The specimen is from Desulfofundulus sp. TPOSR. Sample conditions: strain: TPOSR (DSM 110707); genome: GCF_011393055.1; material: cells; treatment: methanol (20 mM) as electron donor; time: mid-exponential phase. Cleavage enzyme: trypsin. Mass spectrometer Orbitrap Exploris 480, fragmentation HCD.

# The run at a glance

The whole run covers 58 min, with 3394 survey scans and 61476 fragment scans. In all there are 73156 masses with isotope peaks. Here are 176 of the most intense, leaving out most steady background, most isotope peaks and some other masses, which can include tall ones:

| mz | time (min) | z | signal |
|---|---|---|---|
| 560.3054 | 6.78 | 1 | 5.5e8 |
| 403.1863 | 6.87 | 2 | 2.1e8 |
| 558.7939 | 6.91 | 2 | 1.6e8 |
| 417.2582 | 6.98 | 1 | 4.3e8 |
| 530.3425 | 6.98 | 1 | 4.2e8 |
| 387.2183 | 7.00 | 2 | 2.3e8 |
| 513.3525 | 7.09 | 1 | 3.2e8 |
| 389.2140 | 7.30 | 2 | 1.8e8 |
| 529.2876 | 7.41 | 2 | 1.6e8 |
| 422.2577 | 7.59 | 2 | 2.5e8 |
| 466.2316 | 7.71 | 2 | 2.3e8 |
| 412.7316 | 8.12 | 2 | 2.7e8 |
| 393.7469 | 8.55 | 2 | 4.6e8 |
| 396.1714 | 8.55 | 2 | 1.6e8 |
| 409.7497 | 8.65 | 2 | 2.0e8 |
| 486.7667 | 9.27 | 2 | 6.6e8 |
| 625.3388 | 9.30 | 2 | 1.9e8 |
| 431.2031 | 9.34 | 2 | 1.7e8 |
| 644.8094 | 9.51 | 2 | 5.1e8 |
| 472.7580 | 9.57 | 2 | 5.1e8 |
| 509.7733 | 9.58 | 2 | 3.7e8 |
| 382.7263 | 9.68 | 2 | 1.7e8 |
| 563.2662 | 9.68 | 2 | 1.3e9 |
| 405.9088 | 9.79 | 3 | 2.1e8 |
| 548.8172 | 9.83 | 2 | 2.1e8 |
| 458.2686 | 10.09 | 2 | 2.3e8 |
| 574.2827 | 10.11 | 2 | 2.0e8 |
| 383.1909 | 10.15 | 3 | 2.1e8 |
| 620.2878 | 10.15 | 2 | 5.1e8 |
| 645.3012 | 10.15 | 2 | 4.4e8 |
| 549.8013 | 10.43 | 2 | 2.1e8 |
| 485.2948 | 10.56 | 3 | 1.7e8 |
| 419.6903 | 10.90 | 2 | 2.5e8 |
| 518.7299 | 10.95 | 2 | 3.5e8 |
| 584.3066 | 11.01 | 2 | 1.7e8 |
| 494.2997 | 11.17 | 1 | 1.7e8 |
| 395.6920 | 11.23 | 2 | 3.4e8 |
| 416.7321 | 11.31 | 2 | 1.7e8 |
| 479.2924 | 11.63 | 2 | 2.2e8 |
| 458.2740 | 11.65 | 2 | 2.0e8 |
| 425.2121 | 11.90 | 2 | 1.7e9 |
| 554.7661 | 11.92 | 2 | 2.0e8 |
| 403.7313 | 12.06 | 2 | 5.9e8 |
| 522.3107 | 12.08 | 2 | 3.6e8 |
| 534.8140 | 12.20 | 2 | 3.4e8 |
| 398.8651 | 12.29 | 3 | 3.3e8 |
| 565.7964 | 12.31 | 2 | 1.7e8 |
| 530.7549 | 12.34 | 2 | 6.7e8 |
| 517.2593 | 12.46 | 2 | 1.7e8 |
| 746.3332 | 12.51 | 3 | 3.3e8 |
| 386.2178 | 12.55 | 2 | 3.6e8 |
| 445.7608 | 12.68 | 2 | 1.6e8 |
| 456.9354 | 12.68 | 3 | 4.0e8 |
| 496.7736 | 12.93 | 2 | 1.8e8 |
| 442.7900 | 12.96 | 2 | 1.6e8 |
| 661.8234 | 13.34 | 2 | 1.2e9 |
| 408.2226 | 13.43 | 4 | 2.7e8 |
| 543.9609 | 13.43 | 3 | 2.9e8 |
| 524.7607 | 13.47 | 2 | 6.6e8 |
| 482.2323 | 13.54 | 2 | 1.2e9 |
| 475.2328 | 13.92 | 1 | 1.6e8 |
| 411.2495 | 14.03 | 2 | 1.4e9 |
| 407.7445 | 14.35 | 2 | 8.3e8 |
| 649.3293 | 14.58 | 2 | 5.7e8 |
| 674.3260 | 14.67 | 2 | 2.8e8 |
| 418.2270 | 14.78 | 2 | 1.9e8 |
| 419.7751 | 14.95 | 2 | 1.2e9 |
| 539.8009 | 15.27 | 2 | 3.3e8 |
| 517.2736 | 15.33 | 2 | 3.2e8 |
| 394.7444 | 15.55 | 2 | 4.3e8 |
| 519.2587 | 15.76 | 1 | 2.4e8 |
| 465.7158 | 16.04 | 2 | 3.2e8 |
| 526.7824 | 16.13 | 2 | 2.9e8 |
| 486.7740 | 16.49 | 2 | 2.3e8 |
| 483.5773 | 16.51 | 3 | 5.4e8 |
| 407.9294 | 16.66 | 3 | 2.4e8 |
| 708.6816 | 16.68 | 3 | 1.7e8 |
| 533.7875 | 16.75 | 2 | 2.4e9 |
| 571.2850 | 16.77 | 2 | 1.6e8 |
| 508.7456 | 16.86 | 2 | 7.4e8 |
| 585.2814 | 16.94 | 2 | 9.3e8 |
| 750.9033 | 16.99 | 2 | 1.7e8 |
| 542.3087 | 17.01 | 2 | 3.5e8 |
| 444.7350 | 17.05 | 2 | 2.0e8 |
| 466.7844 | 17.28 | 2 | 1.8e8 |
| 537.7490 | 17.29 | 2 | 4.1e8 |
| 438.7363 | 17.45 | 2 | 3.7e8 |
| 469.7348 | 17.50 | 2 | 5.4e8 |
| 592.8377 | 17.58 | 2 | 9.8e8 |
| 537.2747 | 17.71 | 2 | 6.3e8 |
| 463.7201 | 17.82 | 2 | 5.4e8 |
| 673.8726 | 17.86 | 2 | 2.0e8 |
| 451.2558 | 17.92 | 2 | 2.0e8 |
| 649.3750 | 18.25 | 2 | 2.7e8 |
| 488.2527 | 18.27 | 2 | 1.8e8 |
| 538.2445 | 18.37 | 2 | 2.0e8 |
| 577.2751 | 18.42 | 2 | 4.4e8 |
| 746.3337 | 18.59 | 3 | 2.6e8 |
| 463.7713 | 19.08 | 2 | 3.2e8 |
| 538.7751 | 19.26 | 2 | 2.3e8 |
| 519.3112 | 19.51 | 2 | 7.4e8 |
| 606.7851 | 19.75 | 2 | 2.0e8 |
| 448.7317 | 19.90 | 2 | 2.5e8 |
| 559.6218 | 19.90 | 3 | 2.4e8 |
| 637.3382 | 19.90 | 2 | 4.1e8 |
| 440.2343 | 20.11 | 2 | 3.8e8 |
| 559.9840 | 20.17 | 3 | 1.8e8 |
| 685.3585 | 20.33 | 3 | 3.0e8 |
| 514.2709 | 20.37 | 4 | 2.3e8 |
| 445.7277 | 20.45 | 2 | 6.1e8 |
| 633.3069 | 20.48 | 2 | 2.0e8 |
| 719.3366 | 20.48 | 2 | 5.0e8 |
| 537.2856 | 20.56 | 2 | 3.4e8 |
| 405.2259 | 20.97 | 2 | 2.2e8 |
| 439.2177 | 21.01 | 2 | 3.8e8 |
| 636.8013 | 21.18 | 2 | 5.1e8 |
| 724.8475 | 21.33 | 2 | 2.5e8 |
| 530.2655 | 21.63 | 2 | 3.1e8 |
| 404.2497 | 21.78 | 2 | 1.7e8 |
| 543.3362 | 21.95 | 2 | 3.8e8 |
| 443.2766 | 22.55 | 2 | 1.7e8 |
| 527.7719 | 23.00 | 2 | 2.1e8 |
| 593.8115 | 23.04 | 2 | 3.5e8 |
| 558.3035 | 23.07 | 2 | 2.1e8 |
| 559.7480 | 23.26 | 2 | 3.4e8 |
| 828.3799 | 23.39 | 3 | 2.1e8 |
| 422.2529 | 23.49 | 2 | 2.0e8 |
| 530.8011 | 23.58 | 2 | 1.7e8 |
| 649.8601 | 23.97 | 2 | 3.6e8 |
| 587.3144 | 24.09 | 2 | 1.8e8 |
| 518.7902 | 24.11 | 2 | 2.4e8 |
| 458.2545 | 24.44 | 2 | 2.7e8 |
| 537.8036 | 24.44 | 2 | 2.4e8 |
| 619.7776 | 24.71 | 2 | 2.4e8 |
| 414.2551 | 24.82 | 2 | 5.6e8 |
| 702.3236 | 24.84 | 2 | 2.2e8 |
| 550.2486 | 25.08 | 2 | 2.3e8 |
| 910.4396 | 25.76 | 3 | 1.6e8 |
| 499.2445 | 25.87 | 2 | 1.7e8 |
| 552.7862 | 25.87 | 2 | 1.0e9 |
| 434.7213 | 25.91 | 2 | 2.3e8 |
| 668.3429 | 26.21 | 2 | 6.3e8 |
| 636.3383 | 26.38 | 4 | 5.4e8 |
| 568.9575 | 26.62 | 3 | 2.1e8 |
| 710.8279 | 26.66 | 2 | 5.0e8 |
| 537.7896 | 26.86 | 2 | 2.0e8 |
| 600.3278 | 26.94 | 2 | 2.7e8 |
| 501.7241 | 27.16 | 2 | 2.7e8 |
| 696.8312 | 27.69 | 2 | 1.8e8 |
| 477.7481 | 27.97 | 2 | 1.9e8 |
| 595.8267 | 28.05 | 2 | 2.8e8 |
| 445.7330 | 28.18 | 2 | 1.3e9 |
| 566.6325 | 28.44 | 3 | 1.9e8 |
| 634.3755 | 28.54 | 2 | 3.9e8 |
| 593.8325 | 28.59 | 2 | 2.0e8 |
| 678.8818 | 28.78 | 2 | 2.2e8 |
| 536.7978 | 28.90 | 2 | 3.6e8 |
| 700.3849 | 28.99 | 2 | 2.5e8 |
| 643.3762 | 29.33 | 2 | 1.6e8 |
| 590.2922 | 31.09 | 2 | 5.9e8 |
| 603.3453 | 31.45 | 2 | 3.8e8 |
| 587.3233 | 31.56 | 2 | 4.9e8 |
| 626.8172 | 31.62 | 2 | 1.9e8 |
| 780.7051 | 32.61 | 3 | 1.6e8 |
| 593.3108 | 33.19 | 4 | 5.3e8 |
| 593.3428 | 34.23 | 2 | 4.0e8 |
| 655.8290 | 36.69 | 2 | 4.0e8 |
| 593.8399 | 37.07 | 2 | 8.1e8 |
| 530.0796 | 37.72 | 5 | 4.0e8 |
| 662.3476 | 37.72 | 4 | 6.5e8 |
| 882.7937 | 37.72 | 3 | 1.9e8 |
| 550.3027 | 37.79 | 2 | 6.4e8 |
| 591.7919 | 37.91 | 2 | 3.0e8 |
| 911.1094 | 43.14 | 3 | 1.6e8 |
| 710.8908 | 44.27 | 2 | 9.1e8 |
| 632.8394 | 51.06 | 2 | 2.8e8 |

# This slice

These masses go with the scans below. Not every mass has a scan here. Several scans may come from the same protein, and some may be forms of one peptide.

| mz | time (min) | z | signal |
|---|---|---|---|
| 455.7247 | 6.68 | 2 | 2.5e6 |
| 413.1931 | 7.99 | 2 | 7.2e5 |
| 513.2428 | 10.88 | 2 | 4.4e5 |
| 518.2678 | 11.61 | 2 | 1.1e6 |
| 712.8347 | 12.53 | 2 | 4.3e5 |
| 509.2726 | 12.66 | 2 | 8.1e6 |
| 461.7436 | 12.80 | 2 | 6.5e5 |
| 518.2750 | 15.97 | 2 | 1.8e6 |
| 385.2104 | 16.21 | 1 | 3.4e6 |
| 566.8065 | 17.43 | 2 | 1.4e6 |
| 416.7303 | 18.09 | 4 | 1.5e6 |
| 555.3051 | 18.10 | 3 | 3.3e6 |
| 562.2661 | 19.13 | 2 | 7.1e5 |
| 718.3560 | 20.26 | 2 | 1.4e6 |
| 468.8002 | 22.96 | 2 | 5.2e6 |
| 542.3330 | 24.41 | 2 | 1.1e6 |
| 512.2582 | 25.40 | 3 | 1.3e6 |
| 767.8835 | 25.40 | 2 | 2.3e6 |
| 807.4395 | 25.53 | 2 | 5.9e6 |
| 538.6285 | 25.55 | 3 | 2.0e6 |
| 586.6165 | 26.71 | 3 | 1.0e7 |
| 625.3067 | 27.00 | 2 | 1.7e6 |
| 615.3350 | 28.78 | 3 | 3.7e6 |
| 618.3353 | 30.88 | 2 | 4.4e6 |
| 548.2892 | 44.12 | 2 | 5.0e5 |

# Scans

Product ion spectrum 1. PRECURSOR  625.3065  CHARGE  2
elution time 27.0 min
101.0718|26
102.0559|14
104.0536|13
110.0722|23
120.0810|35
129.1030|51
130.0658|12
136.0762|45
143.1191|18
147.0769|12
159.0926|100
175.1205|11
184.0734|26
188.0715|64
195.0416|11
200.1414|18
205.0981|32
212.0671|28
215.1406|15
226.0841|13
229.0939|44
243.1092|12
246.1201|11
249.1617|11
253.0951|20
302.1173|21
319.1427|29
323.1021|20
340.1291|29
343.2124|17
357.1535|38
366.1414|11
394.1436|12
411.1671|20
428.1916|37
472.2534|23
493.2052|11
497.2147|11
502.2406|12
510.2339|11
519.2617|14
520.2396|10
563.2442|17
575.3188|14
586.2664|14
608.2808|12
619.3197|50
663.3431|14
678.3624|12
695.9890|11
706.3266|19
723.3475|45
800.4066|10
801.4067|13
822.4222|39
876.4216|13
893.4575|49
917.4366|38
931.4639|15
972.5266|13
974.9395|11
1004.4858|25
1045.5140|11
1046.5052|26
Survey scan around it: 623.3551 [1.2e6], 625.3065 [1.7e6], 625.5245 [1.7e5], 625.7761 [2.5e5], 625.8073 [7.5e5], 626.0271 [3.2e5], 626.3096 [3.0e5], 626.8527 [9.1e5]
Fragment matches: Imm-W (159.09), y7+ (893.46), y5+ (723.35), b2+ (229.09), y6+ (822.42), b3+ (357.15), b4+ (428.19), Imm-F (120.08), y1+ (205.10), y2+ (319.14), b3-NH3+ (340.13), b2-NH3+ (212.07), Imm-Q (101.07), y8-NH3+ (1004.49), y2-NH3+ (302.12), b4-NH3+ (411.17), y5-NH3+ (706.33), b8+ (931.46), internal KFEN (519.26), Imm-E (102.06), y7-NH3+ (876.42), internal NQ (243.11), b5-NH3+ (510.23), b9+ (1045.51)
Possible peptides:
1. NNQAVKFENW | 99%
From: Uncharacterized protein (SAMN02745219_03191, A0A1M6LMI8, Desulfofundulus thermosubterraneus)

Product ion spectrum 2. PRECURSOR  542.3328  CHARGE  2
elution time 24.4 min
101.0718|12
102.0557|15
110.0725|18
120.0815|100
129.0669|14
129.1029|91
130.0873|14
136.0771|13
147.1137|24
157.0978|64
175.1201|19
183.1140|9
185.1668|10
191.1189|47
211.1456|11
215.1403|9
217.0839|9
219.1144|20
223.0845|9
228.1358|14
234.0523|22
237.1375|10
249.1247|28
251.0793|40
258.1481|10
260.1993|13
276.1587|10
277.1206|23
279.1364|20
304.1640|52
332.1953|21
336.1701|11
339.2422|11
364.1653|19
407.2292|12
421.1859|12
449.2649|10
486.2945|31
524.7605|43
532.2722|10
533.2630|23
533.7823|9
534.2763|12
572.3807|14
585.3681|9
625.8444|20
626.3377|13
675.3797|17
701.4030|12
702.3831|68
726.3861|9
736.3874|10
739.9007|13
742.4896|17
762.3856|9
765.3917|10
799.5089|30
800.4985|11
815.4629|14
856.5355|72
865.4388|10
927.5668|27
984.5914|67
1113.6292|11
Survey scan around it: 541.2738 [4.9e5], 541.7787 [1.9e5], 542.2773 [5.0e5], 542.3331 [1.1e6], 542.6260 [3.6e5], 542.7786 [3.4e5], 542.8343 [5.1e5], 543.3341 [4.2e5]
Fragment matches: a2+ (129.10), y9+ (856.54), y11+ (984.59), b2+ (157.10), y8+ (799.51), y10+ (927.57), y1+ (147.11), y7+ (742.49), b3+ (228.14), y1-NH3+ (130.09), y5+ (572.38), b8+ (626.34), y2+ (260.20)
Possible peptides:
1. VGAGGGLNVVLK | 99%
From: Aspartate aminotransferase (SAMN02745219_03478, A0A1M6MMJ2, Desulfofundulus thermosubterraneus)

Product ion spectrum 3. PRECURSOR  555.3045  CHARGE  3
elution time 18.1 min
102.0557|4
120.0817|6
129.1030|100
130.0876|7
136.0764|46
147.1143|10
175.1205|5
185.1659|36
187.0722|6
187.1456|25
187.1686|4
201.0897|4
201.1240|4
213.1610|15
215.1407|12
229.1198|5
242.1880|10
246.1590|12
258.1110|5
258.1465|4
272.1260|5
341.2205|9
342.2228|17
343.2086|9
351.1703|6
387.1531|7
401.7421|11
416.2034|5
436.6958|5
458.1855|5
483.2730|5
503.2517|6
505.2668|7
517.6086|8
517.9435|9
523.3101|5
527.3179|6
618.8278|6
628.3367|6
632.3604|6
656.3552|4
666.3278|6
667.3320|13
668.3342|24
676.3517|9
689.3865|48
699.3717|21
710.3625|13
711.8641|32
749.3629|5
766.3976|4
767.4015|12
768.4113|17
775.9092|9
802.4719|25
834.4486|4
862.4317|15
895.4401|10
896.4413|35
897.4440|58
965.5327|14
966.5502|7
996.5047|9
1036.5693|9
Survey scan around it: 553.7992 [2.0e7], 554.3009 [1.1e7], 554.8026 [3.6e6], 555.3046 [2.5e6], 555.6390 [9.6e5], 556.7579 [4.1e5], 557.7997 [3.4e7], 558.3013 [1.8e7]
Fragment matches: y1-H2O+ (129.10), y6+ (689.39), Imm-Y (136.08), y13++ (711.86), y7+ (802.47), b7+ (699.37), b8+ (862.43), y8+ (965.53), y12-H2O++ (667.33), y14-NH3++ (767.40), y7++ (401.74), y1+ (147.11), b2+ (242.19), y9+ (1036.57), y12++ (676.35), y14++ (775.91), y14+++ isotope (517.94), y14+++ (517.61), internal ADAE (387.15), y1-NH3+ (130.09), b6+ (628.34), y5+ (632.36), y11++ (618.83), internal AEA (272.13), y8++ (483.27), internal ADA (258.11), y2-H2O+ (258.15), Imm-E (102.06)
Possible peptides:
1. LKADAEAYLGEKVEK | 99%
From: Chaperone protein DnaK (dnaK, A0A1M6AB49, Desulfofundulus thermosubterraneus)

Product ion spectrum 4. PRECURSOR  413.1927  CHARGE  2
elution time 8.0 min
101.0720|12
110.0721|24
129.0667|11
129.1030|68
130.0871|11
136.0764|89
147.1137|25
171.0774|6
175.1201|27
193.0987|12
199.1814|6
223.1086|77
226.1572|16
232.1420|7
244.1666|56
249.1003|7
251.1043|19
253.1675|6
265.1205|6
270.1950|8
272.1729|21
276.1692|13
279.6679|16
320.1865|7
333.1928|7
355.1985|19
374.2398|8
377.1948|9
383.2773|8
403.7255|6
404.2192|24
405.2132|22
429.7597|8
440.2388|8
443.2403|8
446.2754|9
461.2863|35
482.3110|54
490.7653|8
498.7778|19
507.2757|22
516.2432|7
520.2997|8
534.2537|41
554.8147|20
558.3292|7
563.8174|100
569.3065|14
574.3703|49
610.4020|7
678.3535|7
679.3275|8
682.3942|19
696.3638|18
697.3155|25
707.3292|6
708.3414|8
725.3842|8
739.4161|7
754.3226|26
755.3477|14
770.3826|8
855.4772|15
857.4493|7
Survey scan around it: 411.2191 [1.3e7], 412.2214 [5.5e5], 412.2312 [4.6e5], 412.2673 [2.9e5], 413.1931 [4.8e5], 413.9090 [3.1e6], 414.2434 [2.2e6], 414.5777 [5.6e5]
Fragment matches: Imm-Y (136.08), y4+ (534.25), y1+ (175.12), y5+ (697.32), y3+ (405.21), y2+ (276.17), a2+ (101.07), b2+ (129.07), y4-H2O+ (516.24)
Possible peptides:
1. AGYEETR | 95%
From: Aspartate aminotransferase (SAMN02745219_03478, A0A1M6MMJ2, Desulfofundulus thermosubterraneus)

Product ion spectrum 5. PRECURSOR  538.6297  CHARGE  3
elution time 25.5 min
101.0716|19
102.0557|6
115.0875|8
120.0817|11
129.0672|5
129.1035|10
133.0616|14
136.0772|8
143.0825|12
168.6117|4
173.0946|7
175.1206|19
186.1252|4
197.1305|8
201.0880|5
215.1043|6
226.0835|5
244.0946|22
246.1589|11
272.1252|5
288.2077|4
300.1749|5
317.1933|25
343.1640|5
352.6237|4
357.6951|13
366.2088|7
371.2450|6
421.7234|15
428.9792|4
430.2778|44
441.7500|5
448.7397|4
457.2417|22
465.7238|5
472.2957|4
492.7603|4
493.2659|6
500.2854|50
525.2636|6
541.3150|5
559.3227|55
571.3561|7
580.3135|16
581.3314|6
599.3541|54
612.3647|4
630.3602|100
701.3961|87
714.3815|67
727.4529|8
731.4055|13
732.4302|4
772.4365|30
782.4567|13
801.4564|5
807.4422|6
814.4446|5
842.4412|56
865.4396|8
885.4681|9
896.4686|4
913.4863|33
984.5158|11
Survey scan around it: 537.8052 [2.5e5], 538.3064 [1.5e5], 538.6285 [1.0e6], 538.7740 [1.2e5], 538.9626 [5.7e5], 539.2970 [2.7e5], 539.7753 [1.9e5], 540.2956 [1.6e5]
Fragment matches: y6+ (630.36), y7+ (701.40), b6+ (714.38), b7+ (842.44), y5+ (559.32), b5+ (599.35), b4+ (500.29), y4+ (430.28), b8+ (913.49), y8+ (772.44), y3+ (317.19), b8++ (457.24), internal DQ (244.09), Imm-Q (101.07), y1+ (175.12), b7++ (421.72), b6++ (357.70), internal AA (143.08), y2+ (246.16), b9+ (984.52), internal AA-CO (115.09), a5+ (571.36), internal AE-CO (173.09), Imm-E (102.06), internal VD (215.10), b3+ (371.25), prec++ (807.44), y5-H2O+ (541.32), internal AE (201.09), a7+ (814.44), internal AAE (272.13), internal VDQ (343.16), y9-H2O++ (441.75), b9++ (492.76), b3++ (186.13)
Possible peptides:
1. RLTEVDQAAAELAAR | 99%
From: N-methylhydantoinase A/oxoprolinase/acetone carboxylase, beta subunit (SAMN02745219_00450, A0A1M6BMS4, Desulfofundulus thermosubterraneus)

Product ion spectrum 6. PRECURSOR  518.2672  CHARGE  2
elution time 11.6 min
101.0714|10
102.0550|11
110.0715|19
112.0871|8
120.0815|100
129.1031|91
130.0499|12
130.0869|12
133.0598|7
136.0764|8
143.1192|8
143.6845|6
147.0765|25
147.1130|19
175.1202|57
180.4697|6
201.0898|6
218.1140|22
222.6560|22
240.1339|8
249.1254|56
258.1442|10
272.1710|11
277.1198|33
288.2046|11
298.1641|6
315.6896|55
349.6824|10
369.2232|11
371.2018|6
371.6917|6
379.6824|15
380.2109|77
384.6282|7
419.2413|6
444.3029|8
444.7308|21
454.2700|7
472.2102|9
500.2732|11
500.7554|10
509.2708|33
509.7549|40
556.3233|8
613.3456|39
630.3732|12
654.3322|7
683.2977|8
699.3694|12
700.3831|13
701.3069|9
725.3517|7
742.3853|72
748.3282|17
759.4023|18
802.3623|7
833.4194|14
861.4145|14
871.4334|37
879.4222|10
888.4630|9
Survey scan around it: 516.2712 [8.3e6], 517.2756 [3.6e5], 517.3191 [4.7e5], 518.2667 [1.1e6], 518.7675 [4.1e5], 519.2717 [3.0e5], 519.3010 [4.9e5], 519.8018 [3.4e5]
Fragment matches: Imm-F (120.08), y6++ (380.21), y6-NH3+ (742.39), y1+ (175.12), a2+ (249.13), y5++ (315.69), prec-NH3++ (509.75), y5-NH3+ (613.35), y7-NH3+ (871.43), b2+ (277.12), y7++ (444.73), b6+ (748.33), a7+ (833.42), b7+ (861.41), y5+ (630.37), Imm-E (102.06), y2+ (288.20), y7+ (888.46), y3+ (444.30), y4-NH3+ (556.32), Imm-R-NH3 (112.09), y6-NH3++ (371.69), y6-H2O++ (371.20)
Possible peptides:
1. FEEGERLR | 99%
From: Aspartate aminotransferase (SAMN02745219_03478, A0A1M6MMJ2, Desulfofundulus thermosubterraneus)

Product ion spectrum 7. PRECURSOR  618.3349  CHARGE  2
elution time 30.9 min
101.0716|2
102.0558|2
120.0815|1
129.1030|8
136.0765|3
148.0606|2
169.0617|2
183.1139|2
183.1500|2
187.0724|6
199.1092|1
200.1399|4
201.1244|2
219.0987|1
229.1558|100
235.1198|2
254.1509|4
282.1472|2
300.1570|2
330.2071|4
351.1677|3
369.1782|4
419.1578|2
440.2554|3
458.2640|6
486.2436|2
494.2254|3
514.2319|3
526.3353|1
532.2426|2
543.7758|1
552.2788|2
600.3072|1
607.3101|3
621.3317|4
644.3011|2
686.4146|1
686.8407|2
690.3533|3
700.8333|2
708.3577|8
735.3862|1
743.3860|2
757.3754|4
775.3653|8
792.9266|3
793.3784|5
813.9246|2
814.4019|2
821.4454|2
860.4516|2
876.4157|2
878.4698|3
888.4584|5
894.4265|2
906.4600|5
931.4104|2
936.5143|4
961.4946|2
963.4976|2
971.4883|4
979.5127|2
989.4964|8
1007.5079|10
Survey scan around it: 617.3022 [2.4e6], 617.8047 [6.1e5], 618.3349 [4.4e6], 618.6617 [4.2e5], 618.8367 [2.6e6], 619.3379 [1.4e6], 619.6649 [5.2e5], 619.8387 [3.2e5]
Fragment matches: y2+ (229.16), b9+ (1007.51), b7-H2O+ (775.37), b9-H2O+ (989.50), internal KDIT (458.26), b2+ (187.07), b8+ (906.46), b7+ (793.38), b8-H2O+ (888.46), b4-H2O+ (369.18), y3+ (330.21), y8+ (936.51), a8+ (878.47), Imm-Y (136.08), internal SYKD (494.23), b3+ (300.16), a1+ (102.06), b3-H2O+ (282.15), b2-H2O+ (169.06), b5-H2O+ (532.24), a9+ (979.51), internal IS-H2O (183.11), internal IS (201.12), b10-H2O++ (543.78), internal TP (199.11), y6+ (686.41)
Possible peptides:
1. EGISYKDITPL | 99%
From: Adenine phosphoribosyltransferase (apt, A0A1M6LXN9, Desulfofundulus thermosubterraneus)

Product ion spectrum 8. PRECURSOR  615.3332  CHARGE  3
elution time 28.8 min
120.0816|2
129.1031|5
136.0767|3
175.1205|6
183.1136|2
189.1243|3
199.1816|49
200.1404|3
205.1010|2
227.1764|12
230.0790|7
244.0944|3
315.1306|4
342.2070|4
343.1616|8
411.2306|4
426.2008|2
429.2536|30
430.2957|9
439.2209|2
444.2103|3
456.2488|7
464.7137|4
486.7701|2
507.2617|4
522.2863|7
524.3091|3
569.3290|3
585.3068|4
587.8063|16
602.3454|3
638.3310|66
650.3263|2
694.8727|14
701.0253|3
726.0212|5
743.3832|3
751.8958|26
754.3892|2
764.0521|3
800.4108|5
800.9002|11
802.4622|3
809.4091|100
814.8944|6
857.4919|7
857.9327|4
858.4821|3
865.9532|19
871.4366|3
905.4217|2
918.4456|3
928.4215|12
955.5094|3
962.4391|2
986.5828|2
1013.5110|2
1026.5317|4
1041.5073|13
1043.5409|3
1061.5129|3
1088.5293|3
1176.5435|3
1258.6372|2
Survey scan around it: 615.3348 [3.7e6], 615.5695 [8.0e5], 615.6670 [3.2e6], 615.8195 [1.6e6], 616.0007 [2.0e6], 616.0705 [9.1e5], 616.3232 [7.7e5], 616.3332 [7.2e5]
Fragment matches: y15++ (809.41), y12++ (638.33), a2+ (199.18), y8++ (429.25), y14++ (751.90), y16++ (865.95), y11++ (587.81), y13++ (694.87), b10-NH3+ (1041.51), b2+ (227.18), y15-NH3++ (800.90), y3+ (430.30), internal IDN (343.16), b4+ (456.25), y8+ (857.49), internal DN (230.08), y10++ (522.29), y1+ (175.12), y15-H2O++ (800.41), b3+ (342.21), y5-NH3+ (585.31), y10-NH3+ (1026.53), internal DNIT (444.21), y5+ (602.35), y14-NH3++ (743.38), b5+ (569.33), y9-NH3+ (955.51), b4-NH3+ (439.22), y9++ (486.77), y12-NH3+ (1258.64)
Possible peptides:
1. IIDNITMADAAIGDRVR | 99%
From: Uncharacterized protein (SAMN02745219_03191, A0A1M6LMI8, Desulfofundulus thermosubterraneus)

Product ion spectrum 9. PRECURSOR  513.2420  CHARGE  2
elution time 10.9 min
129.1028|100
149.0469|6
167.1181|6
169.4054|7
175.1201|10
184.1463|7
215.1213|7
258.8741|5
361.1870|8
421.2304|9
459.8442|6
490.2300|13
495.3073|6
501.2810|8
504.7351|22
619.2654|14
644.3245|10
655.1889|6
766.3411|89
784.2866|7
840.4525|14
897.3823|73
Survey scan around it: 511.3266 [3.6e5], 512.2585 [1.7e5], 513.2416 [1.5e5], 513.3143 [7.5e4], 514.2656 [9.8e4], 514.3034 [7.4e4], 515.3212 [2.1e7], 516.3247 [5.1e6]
Fragment matches: y6+ (766.34), y7+ (897.38), prec-NH3++ (504.74), y5+ (619.27), y4+ (490.23), y1+ (175.12), y3+ (361.19)
Possible peptides:
1. KMFEEGER | 99%
From: a variant or close relative of Aspartate aminotransferase (SAMN02745219_03478, A0A1M6MMJ2, Desulfofundulus thermosubterraneus)

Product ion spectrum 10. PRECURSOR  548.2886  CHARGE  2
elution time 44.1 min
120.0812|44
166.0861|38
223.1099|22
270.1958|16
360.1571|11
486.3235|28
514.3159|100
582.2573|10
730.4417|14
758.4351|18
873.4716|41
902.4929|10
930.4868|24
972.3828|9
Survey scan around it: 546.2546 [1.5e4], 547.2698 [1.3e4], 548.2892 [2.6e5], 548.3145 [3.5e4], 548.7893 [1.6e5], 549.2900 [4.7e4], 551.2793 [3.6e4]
Fragment matches: b4+ (514.32), Imm-F (120.08), b7+ (873.47), y1+ (166.09), a4+ (486.32), b8+ (930.49), y2+ (223.11), b6+ (758.44), b2+ (270.20), a6+ (730.44), internal PFD (360.16), a8+ (902.49), y5+ (582.26)
Possible peptides:
1. RIPFPFDGF | 99%
From: Uncharacterized protein (SAMN02745219_03191, A0A1M6LMI8, Desulfofundulus thermosubterraneus)

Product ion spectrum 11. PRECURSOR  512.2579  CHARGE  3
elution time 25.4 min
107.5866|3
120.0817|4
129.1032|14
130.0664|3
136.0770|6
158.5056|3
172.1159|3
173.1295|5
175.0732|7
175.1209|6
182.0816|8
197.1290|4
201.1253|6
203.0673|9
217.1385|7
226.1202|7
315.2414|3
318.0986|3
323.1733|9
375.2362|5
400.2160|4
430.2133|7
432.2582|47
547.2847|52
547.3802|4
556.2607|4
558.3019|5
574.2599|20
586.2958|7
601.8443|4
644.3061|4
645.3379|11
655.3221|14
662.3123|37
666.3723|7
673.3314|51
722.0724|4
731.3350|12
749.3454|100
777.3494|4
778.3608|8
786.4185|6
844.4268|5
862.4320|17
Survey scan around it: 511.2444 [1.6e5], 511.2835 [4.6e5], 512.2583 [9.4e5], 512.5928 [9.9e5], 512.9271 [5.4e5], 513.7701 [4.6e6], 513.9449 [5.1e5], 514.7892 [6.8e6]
Fragment matches: y7+ (749.35), y5+ (547.28), b6+ (673.33), y4+ (432.26), y6+ (662.31), b5+ (574.26), y8+ (862.43), b6-H2O+ (655.32), y7-H2O+ (731.34), a6+ (645.34), internal SD (203.07), internal SWGV (430.21), b2-H2O+ (226.12), internal SD-CO (175.07), internal IS (201.13), y1+ (175.12), b7+ (786.42), internal IS-CO (173.13), y3+ (375.24), y8-H2O+ (844.43), y6-H2O+ (644.31)
Possible peptides:
1. DKSWGVISDDGSIR | 98%
From: Uncharacterized protein (SAMN02745219_03191, A0A1M6LMI8, Desulfofundulus thermosubterraneus)

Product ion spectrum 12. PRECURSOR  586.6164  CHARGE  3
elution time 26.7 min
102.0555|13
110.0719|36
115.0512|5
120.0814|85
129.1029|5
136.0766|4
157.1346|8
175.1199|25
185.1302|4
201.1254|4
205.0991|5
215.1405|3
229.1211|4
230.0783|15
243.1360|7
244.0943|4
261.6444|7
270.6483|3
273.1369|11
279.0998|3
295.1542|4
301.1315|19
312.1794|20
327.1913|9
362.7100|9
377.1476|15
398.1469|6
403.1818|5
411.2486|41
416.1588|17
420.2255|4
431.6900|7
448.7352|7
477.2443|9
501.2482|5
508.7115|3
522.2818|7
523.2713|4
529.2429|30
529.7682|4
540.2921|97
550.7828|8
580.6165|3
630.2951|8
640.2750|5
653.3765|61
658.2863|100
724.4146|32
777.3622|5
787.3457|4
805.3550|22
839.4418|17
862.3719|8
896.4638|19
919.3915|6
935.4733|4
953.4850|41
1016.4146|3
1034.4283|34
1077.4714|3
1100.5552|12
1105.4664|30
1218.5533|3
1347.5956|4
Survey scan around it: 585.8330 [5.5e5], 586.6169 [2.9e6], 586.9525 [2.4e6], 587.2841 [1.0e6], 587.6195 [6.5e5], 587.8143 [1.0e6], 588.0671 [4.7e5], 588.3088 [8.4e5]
Fragment matches: b5+ (658.29), y4+ (540.29), Imm-F (120.08), y5+ (653.38), y3+ (411.25), y9+ (953.49), Imm-H (110.07), b9+ (1034.43), y6+ (724.41), b4+ (529.24), b10+ (1105.47), y1+ (175.12), b6+ (805.36), y2+ (312.18), b2+ (301.13), y8+ (896.46), b3+ (416.16), y7+ (839.44), internal GGD (230.08), internal FGGD (377.15), Imm-E (102.06), y10+ (1100.56), a2+ (273.14), y6++ (362.71), y9++ (477.24), y5++ (327.19), a5+ (630.30), internal AL-CO (157.13), b7+ (862.37), y10++ (550.78), y8++ (448.74), b7++ (431.69), y4-H2O++ (261.64), internal LE (243.14), y4-H2O+ (522.28), b8+ (919.39), b3-H2O+ (398.15), a6+ (777.36), a4+ (501.25), b5-H2O+ (640.28), internal FG (205.10), internal GG (115.05), b6++ (403.18), internal AL (185.13), y7++ (420.23), Imm-Y (136.08), b12+ (1347.60), internal DL-CO (201.13), internal DL (229.12), y2-NH3+ (295.15), b6-H2O+ (787.35), internal GDA (244.09), y9-H2O+ (935.47), b9-H2O++ (508.71), b11+ (1218.55), internal YD (279.10), b9-H2O+ (1016.41), internal LE-CO (215.14), prec-H2O+++ (580.62), y4++ (270.65), a10+ (1077.47)
Possible peptides:
1. HYDLEFGGDALEVHR | 99%
From: Adenine phosphoribosyltransferase (apt, A0A1M6LXN9, Desulfofundulus thermosubterraneus)

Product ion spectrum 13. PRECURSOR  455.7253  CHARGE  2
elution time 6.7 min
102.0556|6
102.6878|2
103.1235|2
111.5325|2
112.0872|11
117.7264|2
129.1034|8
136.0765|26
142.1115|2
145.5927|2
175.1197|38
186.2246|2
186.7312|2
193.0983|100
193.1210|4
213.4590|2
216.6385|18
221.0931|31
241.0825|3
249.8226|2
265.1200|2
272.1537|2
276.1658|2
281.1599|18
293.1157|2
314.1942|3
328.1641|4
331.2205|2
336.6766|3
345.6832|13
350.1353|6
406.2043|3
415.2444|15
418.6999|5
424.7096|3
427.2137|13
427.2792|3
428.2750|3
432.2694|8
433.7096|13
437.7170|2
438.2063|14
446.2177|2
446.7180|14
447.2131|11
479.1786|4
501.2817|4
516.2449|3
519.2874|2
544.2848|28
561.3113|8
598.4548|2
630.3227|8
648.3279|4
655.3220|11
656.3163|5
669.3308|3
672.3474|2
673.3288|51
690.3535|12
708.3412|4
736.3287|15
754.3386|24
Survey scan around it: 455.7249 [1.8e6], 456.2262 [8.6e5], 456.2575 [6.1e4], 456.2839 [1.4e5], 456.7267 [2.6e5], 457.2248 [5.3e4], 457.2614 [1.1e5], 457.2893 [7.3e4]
Fragment matches: a2+ (193.10), y5-NH3+ (673.33), y1+ (175.12), b2+ (221.09), y4-NH3+ (544.28), Imm-Y (136.08), y4++ (281.16), y3-NH3+ (415.24), b6+ (736.33), prec-H2O++ (446.72), y5++ (345.68), y6++ (427.21), y5+ (690.35), Imm-R-NH3 (112.09), prec-NH3++ (447.21), y3+ (432.27), y4+ (561.31), Imm-E (102.06), b3+ (350.14), y6-NH3++ (418.70), b4+ (479.18), y2-NH3+ (314.19), y5-H2O++ (336.68), internal EETR (516.24), internal YE-CO (265.12), internal YE (293.12), y5-H2O+ (672.35), y4-H2O++ (272.15), y2+ (331.22)
Possible peptides:
1. GYEETRR | 99%
From: Aspartate aminotransferase (SAMN02745219_03478, A0A1M6MMJ2, Desulfofundulus thermosubterraneus)

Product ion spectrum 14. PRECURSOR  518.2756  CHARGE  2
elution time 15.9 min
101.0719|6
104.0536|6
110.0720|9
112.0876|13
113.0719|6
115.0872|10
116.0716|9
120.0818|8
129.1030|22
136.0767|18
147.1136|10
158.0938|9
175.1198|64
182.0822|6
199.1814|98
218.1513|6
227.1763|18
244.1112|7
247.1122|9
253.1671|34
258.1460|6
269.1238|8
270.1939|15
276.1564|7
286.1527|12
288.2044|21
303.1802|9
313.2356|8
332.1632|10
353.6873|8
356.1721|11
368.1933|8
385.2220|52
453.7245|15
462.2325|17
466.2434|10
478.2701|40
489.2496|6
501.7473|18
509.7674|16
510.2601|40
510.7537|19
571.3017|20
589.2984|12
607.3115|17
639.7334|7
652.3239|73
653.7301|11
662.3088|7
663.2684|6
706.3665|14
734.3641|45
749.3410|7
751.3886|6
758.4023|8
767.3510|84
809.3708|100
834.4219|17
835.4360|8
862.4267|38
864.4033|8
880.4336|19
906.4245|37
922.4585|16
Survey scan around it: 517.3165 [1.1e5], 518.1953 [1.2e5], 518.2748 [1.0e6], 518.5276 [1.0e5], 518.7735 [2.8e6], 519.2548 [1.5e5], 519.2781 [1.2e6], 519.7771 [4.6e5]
Fragment matches: y7+ (809.37), a2+ (199.18), y4+ (478.27), y1-H2O+ (129.10), b2+ (227.18), Imm-Y (136.08), y5+ (607.31), y8+ (922.46), y5-H2O+ (589.30), y1+ (147.11), internal PYA (332.16), y2+ (218.15)
Possible peptides:
1. LISDEPYAK | 99%
From: Aspartate aminotransferase (SAMN02745219_03478, A0A1M6MMJ2, Desulfofundulus thermosubterraneus)

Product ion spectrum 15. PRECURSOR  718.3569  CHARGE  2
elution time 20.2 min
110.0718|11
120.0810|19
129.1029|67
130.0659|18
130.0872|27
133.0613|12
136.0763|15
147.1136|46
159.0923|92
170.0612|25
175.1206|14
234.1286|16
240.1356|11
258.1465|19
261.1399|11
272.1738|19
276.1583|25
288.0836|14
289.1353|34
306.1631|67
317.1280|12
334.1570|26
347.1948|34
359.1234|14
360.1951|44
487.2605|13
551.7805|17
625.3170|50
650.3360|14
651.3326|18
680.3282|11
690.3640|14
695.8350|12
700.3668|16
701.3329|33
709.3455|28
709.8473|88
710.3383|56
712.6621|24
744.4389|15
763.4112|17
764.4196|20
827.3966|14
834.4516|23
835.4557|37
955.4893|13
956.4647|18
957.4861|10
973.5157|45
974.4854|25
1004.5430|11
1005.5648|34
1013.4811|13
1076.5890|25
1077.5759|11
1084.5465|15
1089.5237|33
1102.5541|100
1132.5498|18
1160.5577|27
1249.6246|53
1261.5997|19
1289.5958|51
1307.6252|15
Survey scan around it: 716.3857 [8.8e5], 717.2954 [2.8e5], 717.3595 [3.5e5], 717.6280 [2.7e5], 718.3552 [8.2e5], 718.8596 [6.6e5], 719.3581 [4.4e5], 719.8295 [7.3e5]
Fragment matches: y9+ (1102.55), Imm-W (159.09), prec-NH3++ (709.85), y1-H2O+ (129.10), a2+ (306.16), y10+ (1249.62), b10+ (1289.60), y10++ (625.32), y1+ (147.11), y8+ (973.52), y3+ (347.19), b8+ (1089.52), prec-H2O++ (709.35), b9+ (1160.56), y1-NH3+ (130.09), b2+ (334.16), y2+ (276.16), Imm-F (120.08), y2-H2O+ (258.15), a10+ (1261.60), y9++ (551.78), y6+ (744.44), y9-H2O+ (1084.55), internal END (359.12), y8++ (487.26)
Possible peptides:
1. WFENDRLQAEK | 99%
From: Uncharacterized protein (SAMN02745219_03191, A0A1M6LMI8, Desulfofundulus thermosubterraneus)

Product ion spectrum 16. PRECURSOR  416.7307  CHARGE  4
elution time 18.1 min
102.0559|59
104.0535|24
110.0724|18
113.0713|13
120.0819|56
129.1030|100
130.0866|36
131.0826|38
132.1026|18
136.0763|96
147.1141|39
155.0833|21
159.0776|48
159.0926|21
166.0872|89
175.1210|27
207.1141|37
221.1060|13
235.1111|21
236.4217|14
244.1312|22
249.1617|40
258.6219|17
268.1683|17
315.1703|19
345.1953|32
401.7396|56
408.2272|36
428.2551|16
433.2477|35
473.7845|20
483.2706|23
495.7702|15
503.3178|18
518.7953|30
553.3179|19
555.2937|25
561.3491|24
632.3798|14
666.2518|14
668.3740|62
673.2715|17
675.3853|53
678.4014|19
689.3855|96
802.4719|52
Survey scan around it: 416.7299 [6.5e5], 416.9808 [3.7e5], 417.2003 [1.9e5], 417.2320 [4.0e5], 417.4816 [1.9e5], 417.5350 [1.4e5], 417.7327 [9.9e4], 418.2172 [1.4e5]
Same neutral mass as scan 3, at another charge and at about the same time. Recurring here: scan 3's y1+, y6+, y7+, y7++ and y8++.
Fragment matches: y1-H2O+ (129.10), Imm-Y (136.08), y6+ (689.39), Imm-E (102.06), y7++ (401.74), y7+ (802.47), y1+ (147.11), y1-NH3+ (130.09), y6++ (345.20), y9++ (518.80), y8++ (483.27), internal KAD (315.17), y4+ (503.32), b4+ (428.26)
Possible peptides:
1. LKADAEAYLGEKVEK | 99%
From: Chaperone protein DnaK (dnaK, A0A1M6AB49, Desulfofundulus thermosubterraneus)

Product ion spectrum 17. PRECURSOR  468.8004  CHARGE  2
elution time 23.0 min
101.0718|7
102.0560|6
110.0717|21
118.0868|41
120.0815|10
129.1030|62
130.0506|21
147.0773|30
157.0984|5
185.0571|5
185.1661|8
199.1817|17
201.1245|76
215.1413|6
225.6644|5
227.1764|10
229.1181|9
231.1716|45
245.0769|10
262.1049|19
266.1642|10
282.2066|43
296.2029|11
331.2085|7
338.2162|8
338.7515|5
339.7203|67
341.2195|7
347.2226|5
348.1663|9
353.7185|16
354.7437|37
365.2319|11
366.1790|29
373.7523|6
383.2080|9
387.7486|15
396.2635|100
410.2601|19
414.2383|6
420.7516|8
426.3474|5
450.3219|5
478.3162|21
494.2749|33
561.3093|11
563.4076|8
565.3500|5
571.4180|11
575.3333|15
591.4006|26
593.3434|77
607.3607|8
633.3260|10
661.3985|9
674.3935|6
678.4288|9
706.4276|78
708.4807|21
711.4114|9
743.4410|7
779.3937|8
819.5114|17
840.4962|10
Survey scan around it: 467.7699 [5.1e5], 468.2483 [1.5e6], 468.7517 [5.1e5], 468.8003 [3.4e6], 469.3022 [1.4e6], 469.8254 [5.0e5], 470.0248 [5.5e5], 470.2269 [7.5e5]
Fragment matches: b6+ (706.43), b5+ (593.34), a2+ (201.12), y2+ (231.17), y1+ (118.09), y6++ (354.74), b4+ (494.27), b3+ (366.18), internal IHKV (478.32), y6+ (708.48), Imm-H (110.07), b7++ (410.26), b7+ (819.51), internal IL-CO (199.18), b6++ (353.72), b5-H2O+ (575.33), y5+ (571.42), internal HKV (365.23), internal HK (266.16), internal IL (227.18), b3-H2O+ (348.17), a6+ (678.43), b2+ (229.12), a5+ (565.35)
Possible peptides:
1. DIHKVILV | 85%
2. DIHKVLLV | 15%
From: Chaperone protein DnaK (dnaK, A0A1M6AB49, Desulfofundulus thermosubterraneus)

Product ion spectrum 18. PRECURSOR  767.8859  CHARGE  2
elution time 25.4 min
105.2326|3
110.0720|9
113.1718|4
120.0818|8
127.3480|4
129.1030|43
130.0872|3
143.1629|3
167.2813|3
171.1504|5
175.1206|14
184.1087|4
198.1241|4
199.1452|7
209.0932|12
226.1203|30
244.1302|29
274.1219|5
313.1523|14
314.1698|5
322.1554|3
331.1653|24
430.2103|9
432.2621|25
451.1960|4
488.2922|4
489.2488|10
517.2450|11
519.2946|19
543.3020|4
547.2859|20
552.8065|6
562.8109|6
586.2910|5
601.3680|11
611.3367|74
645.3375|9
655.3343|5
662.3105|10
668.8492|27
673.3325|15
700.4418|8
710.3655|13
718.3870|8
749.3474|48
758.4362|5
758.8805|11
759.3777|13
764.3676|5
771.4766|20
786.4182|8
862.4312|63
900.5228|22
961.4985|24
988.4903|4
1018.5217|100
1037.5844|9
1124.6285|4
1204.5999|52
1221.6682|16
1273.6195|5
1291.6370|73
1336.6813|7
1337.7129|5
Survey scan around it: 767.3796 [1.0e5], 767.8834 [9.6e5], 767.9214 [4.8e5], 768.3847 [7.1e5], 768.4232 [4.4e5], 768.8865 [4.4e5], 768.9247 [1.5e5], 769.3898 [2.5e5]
The same neutral mass as scan 11, in a different charge state and at about the same time. Shared peaks include scan 11's b6+, b7+, y1+, y4+, y5+, y6+, y7+ and y8+.
Fragment matches: y10+ (1018.52), y12+ (1291.64), y8+ (862.43), y11+ (1204.60), y7+ (749.35), b2-H2O+ (226.12), b2+ (244.13), y4+ (432.26), b3+ (331.17), y9+ (961.50), y5+ (547.29), b6+ (673.33), b3-H2O+ (313.15), y1+ (175.12), prec-NH3++ (759.38), y13++ (710.37), b4+ (517.25), prec-H2O++ (758.88), y6+ (662.31), a4+ (489.25), a6+ (645.34), internal SWGV (430.21), b7+ (786.42), y12-H2O+ (1273.62), internal SW (274.12), b9+ (988.49)
Possible peptides:
1. DKSWGVISDDGSIR | 99%
From: Uncharacterized protein (SAMN02745219_03191, A0A1M6LMI8, Desulfofundulus thermosubterraneus)

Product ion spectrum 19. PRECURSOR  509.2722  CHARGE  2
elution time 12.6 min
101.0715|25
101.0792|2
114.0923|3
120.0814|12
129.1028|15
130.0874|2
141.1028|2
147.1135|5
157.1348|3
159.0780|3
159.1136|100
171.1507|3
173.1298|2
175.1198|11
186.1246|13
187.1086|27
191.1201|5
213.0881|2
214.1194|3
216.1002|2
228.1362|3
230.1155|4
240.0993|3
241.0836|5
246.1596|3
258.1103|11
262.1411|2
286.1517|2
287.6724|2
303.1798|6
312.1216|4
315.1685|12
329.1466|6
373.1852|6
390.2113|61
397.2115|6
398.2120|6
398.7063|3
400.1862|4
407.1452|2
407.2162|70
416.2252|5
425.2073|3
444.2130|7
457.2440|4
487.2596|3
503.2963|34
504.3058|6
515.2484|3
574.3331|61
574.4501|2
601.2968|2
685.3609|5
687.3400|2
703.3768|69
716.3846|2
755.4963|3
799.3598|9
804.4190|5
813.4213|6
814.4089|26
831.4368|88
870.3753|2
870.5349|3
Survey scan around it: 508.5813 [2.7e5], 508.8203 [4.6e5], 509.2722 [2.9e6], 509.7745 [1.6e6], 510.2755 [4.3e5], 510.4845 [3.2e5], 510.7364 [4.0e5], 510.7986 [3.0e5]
Fragment matches: a2+ (159.11), y7+ (831.44), y7-H2O++ (407.22), y6+ (703.38), y5+ (574.33), y3+ (390.21), y4+ (503.30), b2+ (187.11), y7-NH3+ (814.41), Imm-Q (101.07), b3+ (315.17), internal QE (258.11), y1+ (175.12), b4+ (444.21), y7-H2O+ (813.42), y3-NH3+ (373.19), y2+ (303.18), internal QEA (329.15), y6-H2O+ (685.36), y7++ (416.23), internal QE-CO (230.12), y8-NH3++ (457.24), b5+ (515.25), internal QE-H2O (240.10), internal VQ (228.14), y5++ (287.67), internal SQ (216.10), y2-NH3+ (286.15)
Possible peptides:
1. SVQEAISQR | 99%
From: N-methylhydantoinase A/oxoprolinase/acetone carboxylase, beta subunit (SAMN02745219_00450, A0A1M6BMS4, Desulfofundulus thermosubterraneus)

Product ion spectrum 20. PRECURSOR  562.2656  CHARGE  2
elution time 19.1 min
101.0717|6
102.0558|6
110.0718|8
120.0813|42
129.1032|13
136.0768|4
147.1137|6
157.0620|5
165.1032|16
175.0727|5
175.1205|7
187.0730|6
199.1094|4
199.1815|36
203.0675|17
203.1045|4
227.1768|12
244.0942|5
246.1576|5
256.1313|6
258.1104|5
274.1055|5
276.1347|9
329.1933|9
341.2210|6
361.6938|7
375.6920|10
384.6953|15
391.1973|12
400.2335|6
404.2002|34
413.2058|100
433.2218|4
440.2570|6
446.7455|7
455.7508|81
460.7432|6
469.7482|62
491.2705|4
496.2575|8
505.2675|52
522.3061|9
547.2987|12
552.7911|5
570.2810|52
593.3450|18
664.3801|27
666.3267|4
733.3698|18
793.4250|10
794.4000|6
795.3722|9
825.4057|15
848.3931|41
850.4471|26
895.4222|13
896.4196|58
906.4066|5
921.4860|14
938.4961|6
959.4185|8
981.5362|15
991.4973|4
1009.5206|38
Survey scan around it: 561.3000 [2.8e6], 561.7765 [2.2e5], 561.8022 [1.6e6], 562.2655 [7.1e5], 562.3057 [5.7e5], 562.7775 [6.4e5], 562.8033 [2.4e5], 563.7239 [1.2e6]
Fragment matches: Imm-F (120.08), y8+ (848.39), y7+ (733.37), y5+ (547.30), b2+ (276.13), y3+ (329.19), y9-NH3+ (959.42), y1+ (175.12), y4+ (400.23), Imm-E (102.06), Imm-Q (101.07)
Possible peptides:
1. FQDGEFAPGR | 90%
From: Uncharacterized protein (SAMN02745219_03191, A0A1M6LMI8, Desulfofundulus thermosubterraneus)

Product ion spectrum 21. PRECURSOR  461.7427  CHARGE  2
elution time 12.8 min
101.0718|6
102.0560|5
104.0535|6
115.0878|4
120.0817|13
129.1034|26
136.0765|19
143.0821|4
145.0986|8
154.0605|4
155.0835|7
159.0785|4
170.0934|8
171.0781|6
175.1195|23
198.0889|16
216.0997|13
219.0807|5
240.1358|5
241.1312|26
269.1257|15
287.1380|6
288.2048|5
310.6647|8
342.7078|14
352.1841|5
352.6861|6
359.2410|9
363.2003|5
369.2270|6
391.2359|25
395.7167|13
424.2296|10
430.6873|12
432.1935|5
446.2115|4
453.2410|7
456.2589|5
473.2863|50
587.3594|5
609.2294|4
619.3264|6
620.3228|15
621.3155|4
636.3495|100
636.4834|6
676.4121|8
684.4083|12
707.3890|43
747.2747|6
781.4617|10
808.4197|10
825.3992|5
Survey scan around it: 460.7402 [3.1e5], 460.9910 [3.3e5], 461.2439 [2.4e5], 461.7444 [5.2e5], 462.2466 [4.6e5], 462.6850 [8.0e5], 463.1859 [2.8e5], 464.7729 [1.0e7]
Fragment matches: y5+ (636.35), y4+ (473.29), y6+ (707.39), y1+ (175.12), Imm-Y (136.08), b3-H2O+ (198.09), b4-H2O+ (269.13), y7-H2O++ (395.72), b3+ (216.10), y8-H2O++ (424.23), y3+ (359.24), y5-NH3+ (619.33), b4+ (287.14), b5-H2O+ (432.19), y4-NH3+ (456.26), y2+ (288.20), internal GT (159.08)
Possible peptides:
1. GGTAYNAIR | 99%
From: Adenine phosphoribosyltransferase (apt, A0A1M6LXN9, Desulfofundulus thermosubterraneus)

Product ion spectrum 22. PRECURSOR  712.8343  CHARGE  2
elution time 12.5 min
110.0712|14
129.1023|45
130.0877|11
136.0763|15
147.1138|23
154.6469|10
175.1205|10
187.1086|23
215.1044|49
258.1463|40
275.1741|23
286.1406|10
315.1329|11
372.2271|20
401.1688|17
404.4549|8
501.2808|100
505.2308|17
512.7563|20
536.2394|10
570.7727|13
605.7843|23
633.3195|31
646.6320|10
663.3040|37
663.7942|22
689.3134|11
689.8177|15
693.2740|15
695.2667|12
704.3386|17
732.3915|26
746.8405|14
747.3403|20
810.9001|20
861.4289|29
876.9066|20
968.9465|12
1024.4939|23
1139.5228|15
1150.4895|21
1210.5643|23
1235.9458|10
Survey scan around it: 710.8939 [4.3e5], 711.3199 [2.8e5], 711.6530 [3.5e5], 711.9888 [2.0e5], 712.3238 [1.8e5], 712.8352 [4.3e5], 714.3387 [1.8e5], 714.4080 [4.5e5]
Fragment matches: b2+ (215.10), y1-H2O+ (129.10), a3+ (258.15), y11++ (663.30), y5+ (633.32), y7+ (861.43), y6+ (732.39), y10+ (1210.56), y1+ (147.11), y10++ (605.78), y2+ (275.17), a2+ (187.11), y8+ (1024.49), b10+ (1150.49), y8++ (512.76), y4+ (505.23), b4+ (401.17), y9+ (1139.52), Imm-Y (136.08), b6+ (693.27), y1-NH3+ (130.09), b3+ (286.14)
Possible peptides:
1. VDADYEVKDDQK | 99%
From: Chaperone protein DnaK (dnaK, A0A1M6AB49, Desulfofundulus thermosubterraneus)

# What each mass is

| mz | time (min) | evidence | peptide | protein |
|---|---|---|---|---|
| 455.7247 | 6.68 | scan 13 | GYEETRR | Aspartate aminotransferase (A0A1M6MMJ2) |
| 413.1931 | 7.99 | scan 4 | AGYEETR | Aspartate aminotransferase (A0A1M6MMJ2) |
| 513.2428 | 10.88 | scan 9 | KMFEEGER | a variant or close relative of Aspartate aminotransferase (A0A1M6MMJ2) |
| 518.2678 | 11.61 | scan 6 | FEEGERLR | Aspartate aminotransferase (A0A1M6MMJ2) |
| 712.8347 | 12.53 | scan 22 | VDADYEVKDDQK | dnaK |
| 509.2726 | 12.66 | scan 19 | SVQEAISQR | N-methylhydantoinase A/oxoprolinase/acetone carboxylase, beta subunit (A0A1M6BMS4) |
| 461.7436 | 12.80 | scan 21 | GGTAYNAIR | apt |
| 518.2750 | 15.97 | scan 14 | LISDEPYAK | Aspartate aminotransferase (A0A1M6MMJ2) |
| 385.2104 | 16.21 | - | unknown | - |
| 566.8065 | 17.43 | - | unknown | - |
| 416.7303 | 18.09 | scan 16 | LKADAEAYLGEKVEK | dnaK |
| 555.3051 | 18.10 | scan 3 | LKADAEAYLGEKVEK | dnaK |
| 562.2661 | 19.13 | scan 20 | FQDGEFAPGR | Uncharacterized protein (A0A1M6LMI8) |
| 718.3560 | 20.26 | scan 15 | WFENDRLQAEK | Uncharacterized protein (A0A1M6LMI8) |
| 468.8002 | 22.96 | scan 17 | DIHKVILV | dnaK |
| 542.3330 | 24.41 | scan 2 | VGAGGGLNVVLK | Aspartate aminotransferase (A0A1M6MMJ2) |
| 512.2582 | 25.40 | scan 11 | DKSWGVISDDGSIR | Uncharacterized protein (A0A1M6LMI8) |
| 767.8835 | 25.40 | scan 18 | DKSWGVISDDGSIR | Uncharacterized protein (A0A1M6LMI8) |
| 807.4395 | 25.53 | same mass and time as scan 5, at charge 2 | RLTEVDQAAAELAAR | N-methylhydantoinase A/oxoprolinase/acetone carboxylase, beta subunit (A0A1M6BMS4) |
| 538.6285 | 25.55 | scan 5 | RLTEVDQAAAELAAR | N-methylhydantoinase A/oxoprolinase/acetone carboxylase, beta subunit (A0A1M6BMS4) |
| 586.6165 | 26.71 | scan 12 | HYDLEFGGDALEVHR | apt |
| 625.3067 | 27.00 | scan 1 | NNQAVKFENW | Uncharacterized protein (A0A1M6LMI8) |
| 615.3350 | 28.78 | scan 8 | IIDNITMADAAIGDRVR | Uncharacterized protein (A0A1M6LMI8) |
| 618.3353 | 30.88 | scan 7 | EGISYKDITPL | apt |
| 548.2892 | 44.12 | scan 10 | RIPFPFDGF | Uncharacterized protein (A0A1M6LMI8) |

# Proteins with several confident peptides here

- Scans 1, 8, 10, 11, 15, 18 and 20: 6 peptides of Uncharacterized protein (SAMN02745219_03191, A0A1M6LMI8, Desulfofundulus thermosubterraneus). These scans cover residues 23-33, 116-132, 453-462, 795-803, 847-860 and 932-941 of its 1442 residues.
- Scans 2, 4, 6, 9, 13 and 14: 6 peptides of Aspartate aminotransferase (SAMN02745219_03478, A0A1M6MMJ2, Desulfofundulus thermosubterraneus) or of its close relatives.
- Scans 3, 16, 17 and 22: 3 peptides of Chaperone protein DnaK (dnaK, A0A1M6AB49, Desulfofundulus thermosubterraneus). These scans cover residues 99-113, 304-311 and 597-608 of its 608 residues.
- Scans 5 and 19: 2 peptides of N-methylhydantoinase A/oxoprolinase/acetone carboxylase, beta subunit (SAMN02745219_00450, A0A1M6BMS4, Desulfofundulus thermosubterraneus). These scans cover residues 115-129 and 199-207 of its 560 residues.
- Scans 7, 12 and 21: 3 peptides of Adenine phosphoribosyltransferase (apt, A0A1M6LXN9, Desulfofundulus thermosubterraneus). These scans cover residues 16-26, 91-105 and 124-132 of its 172 residues.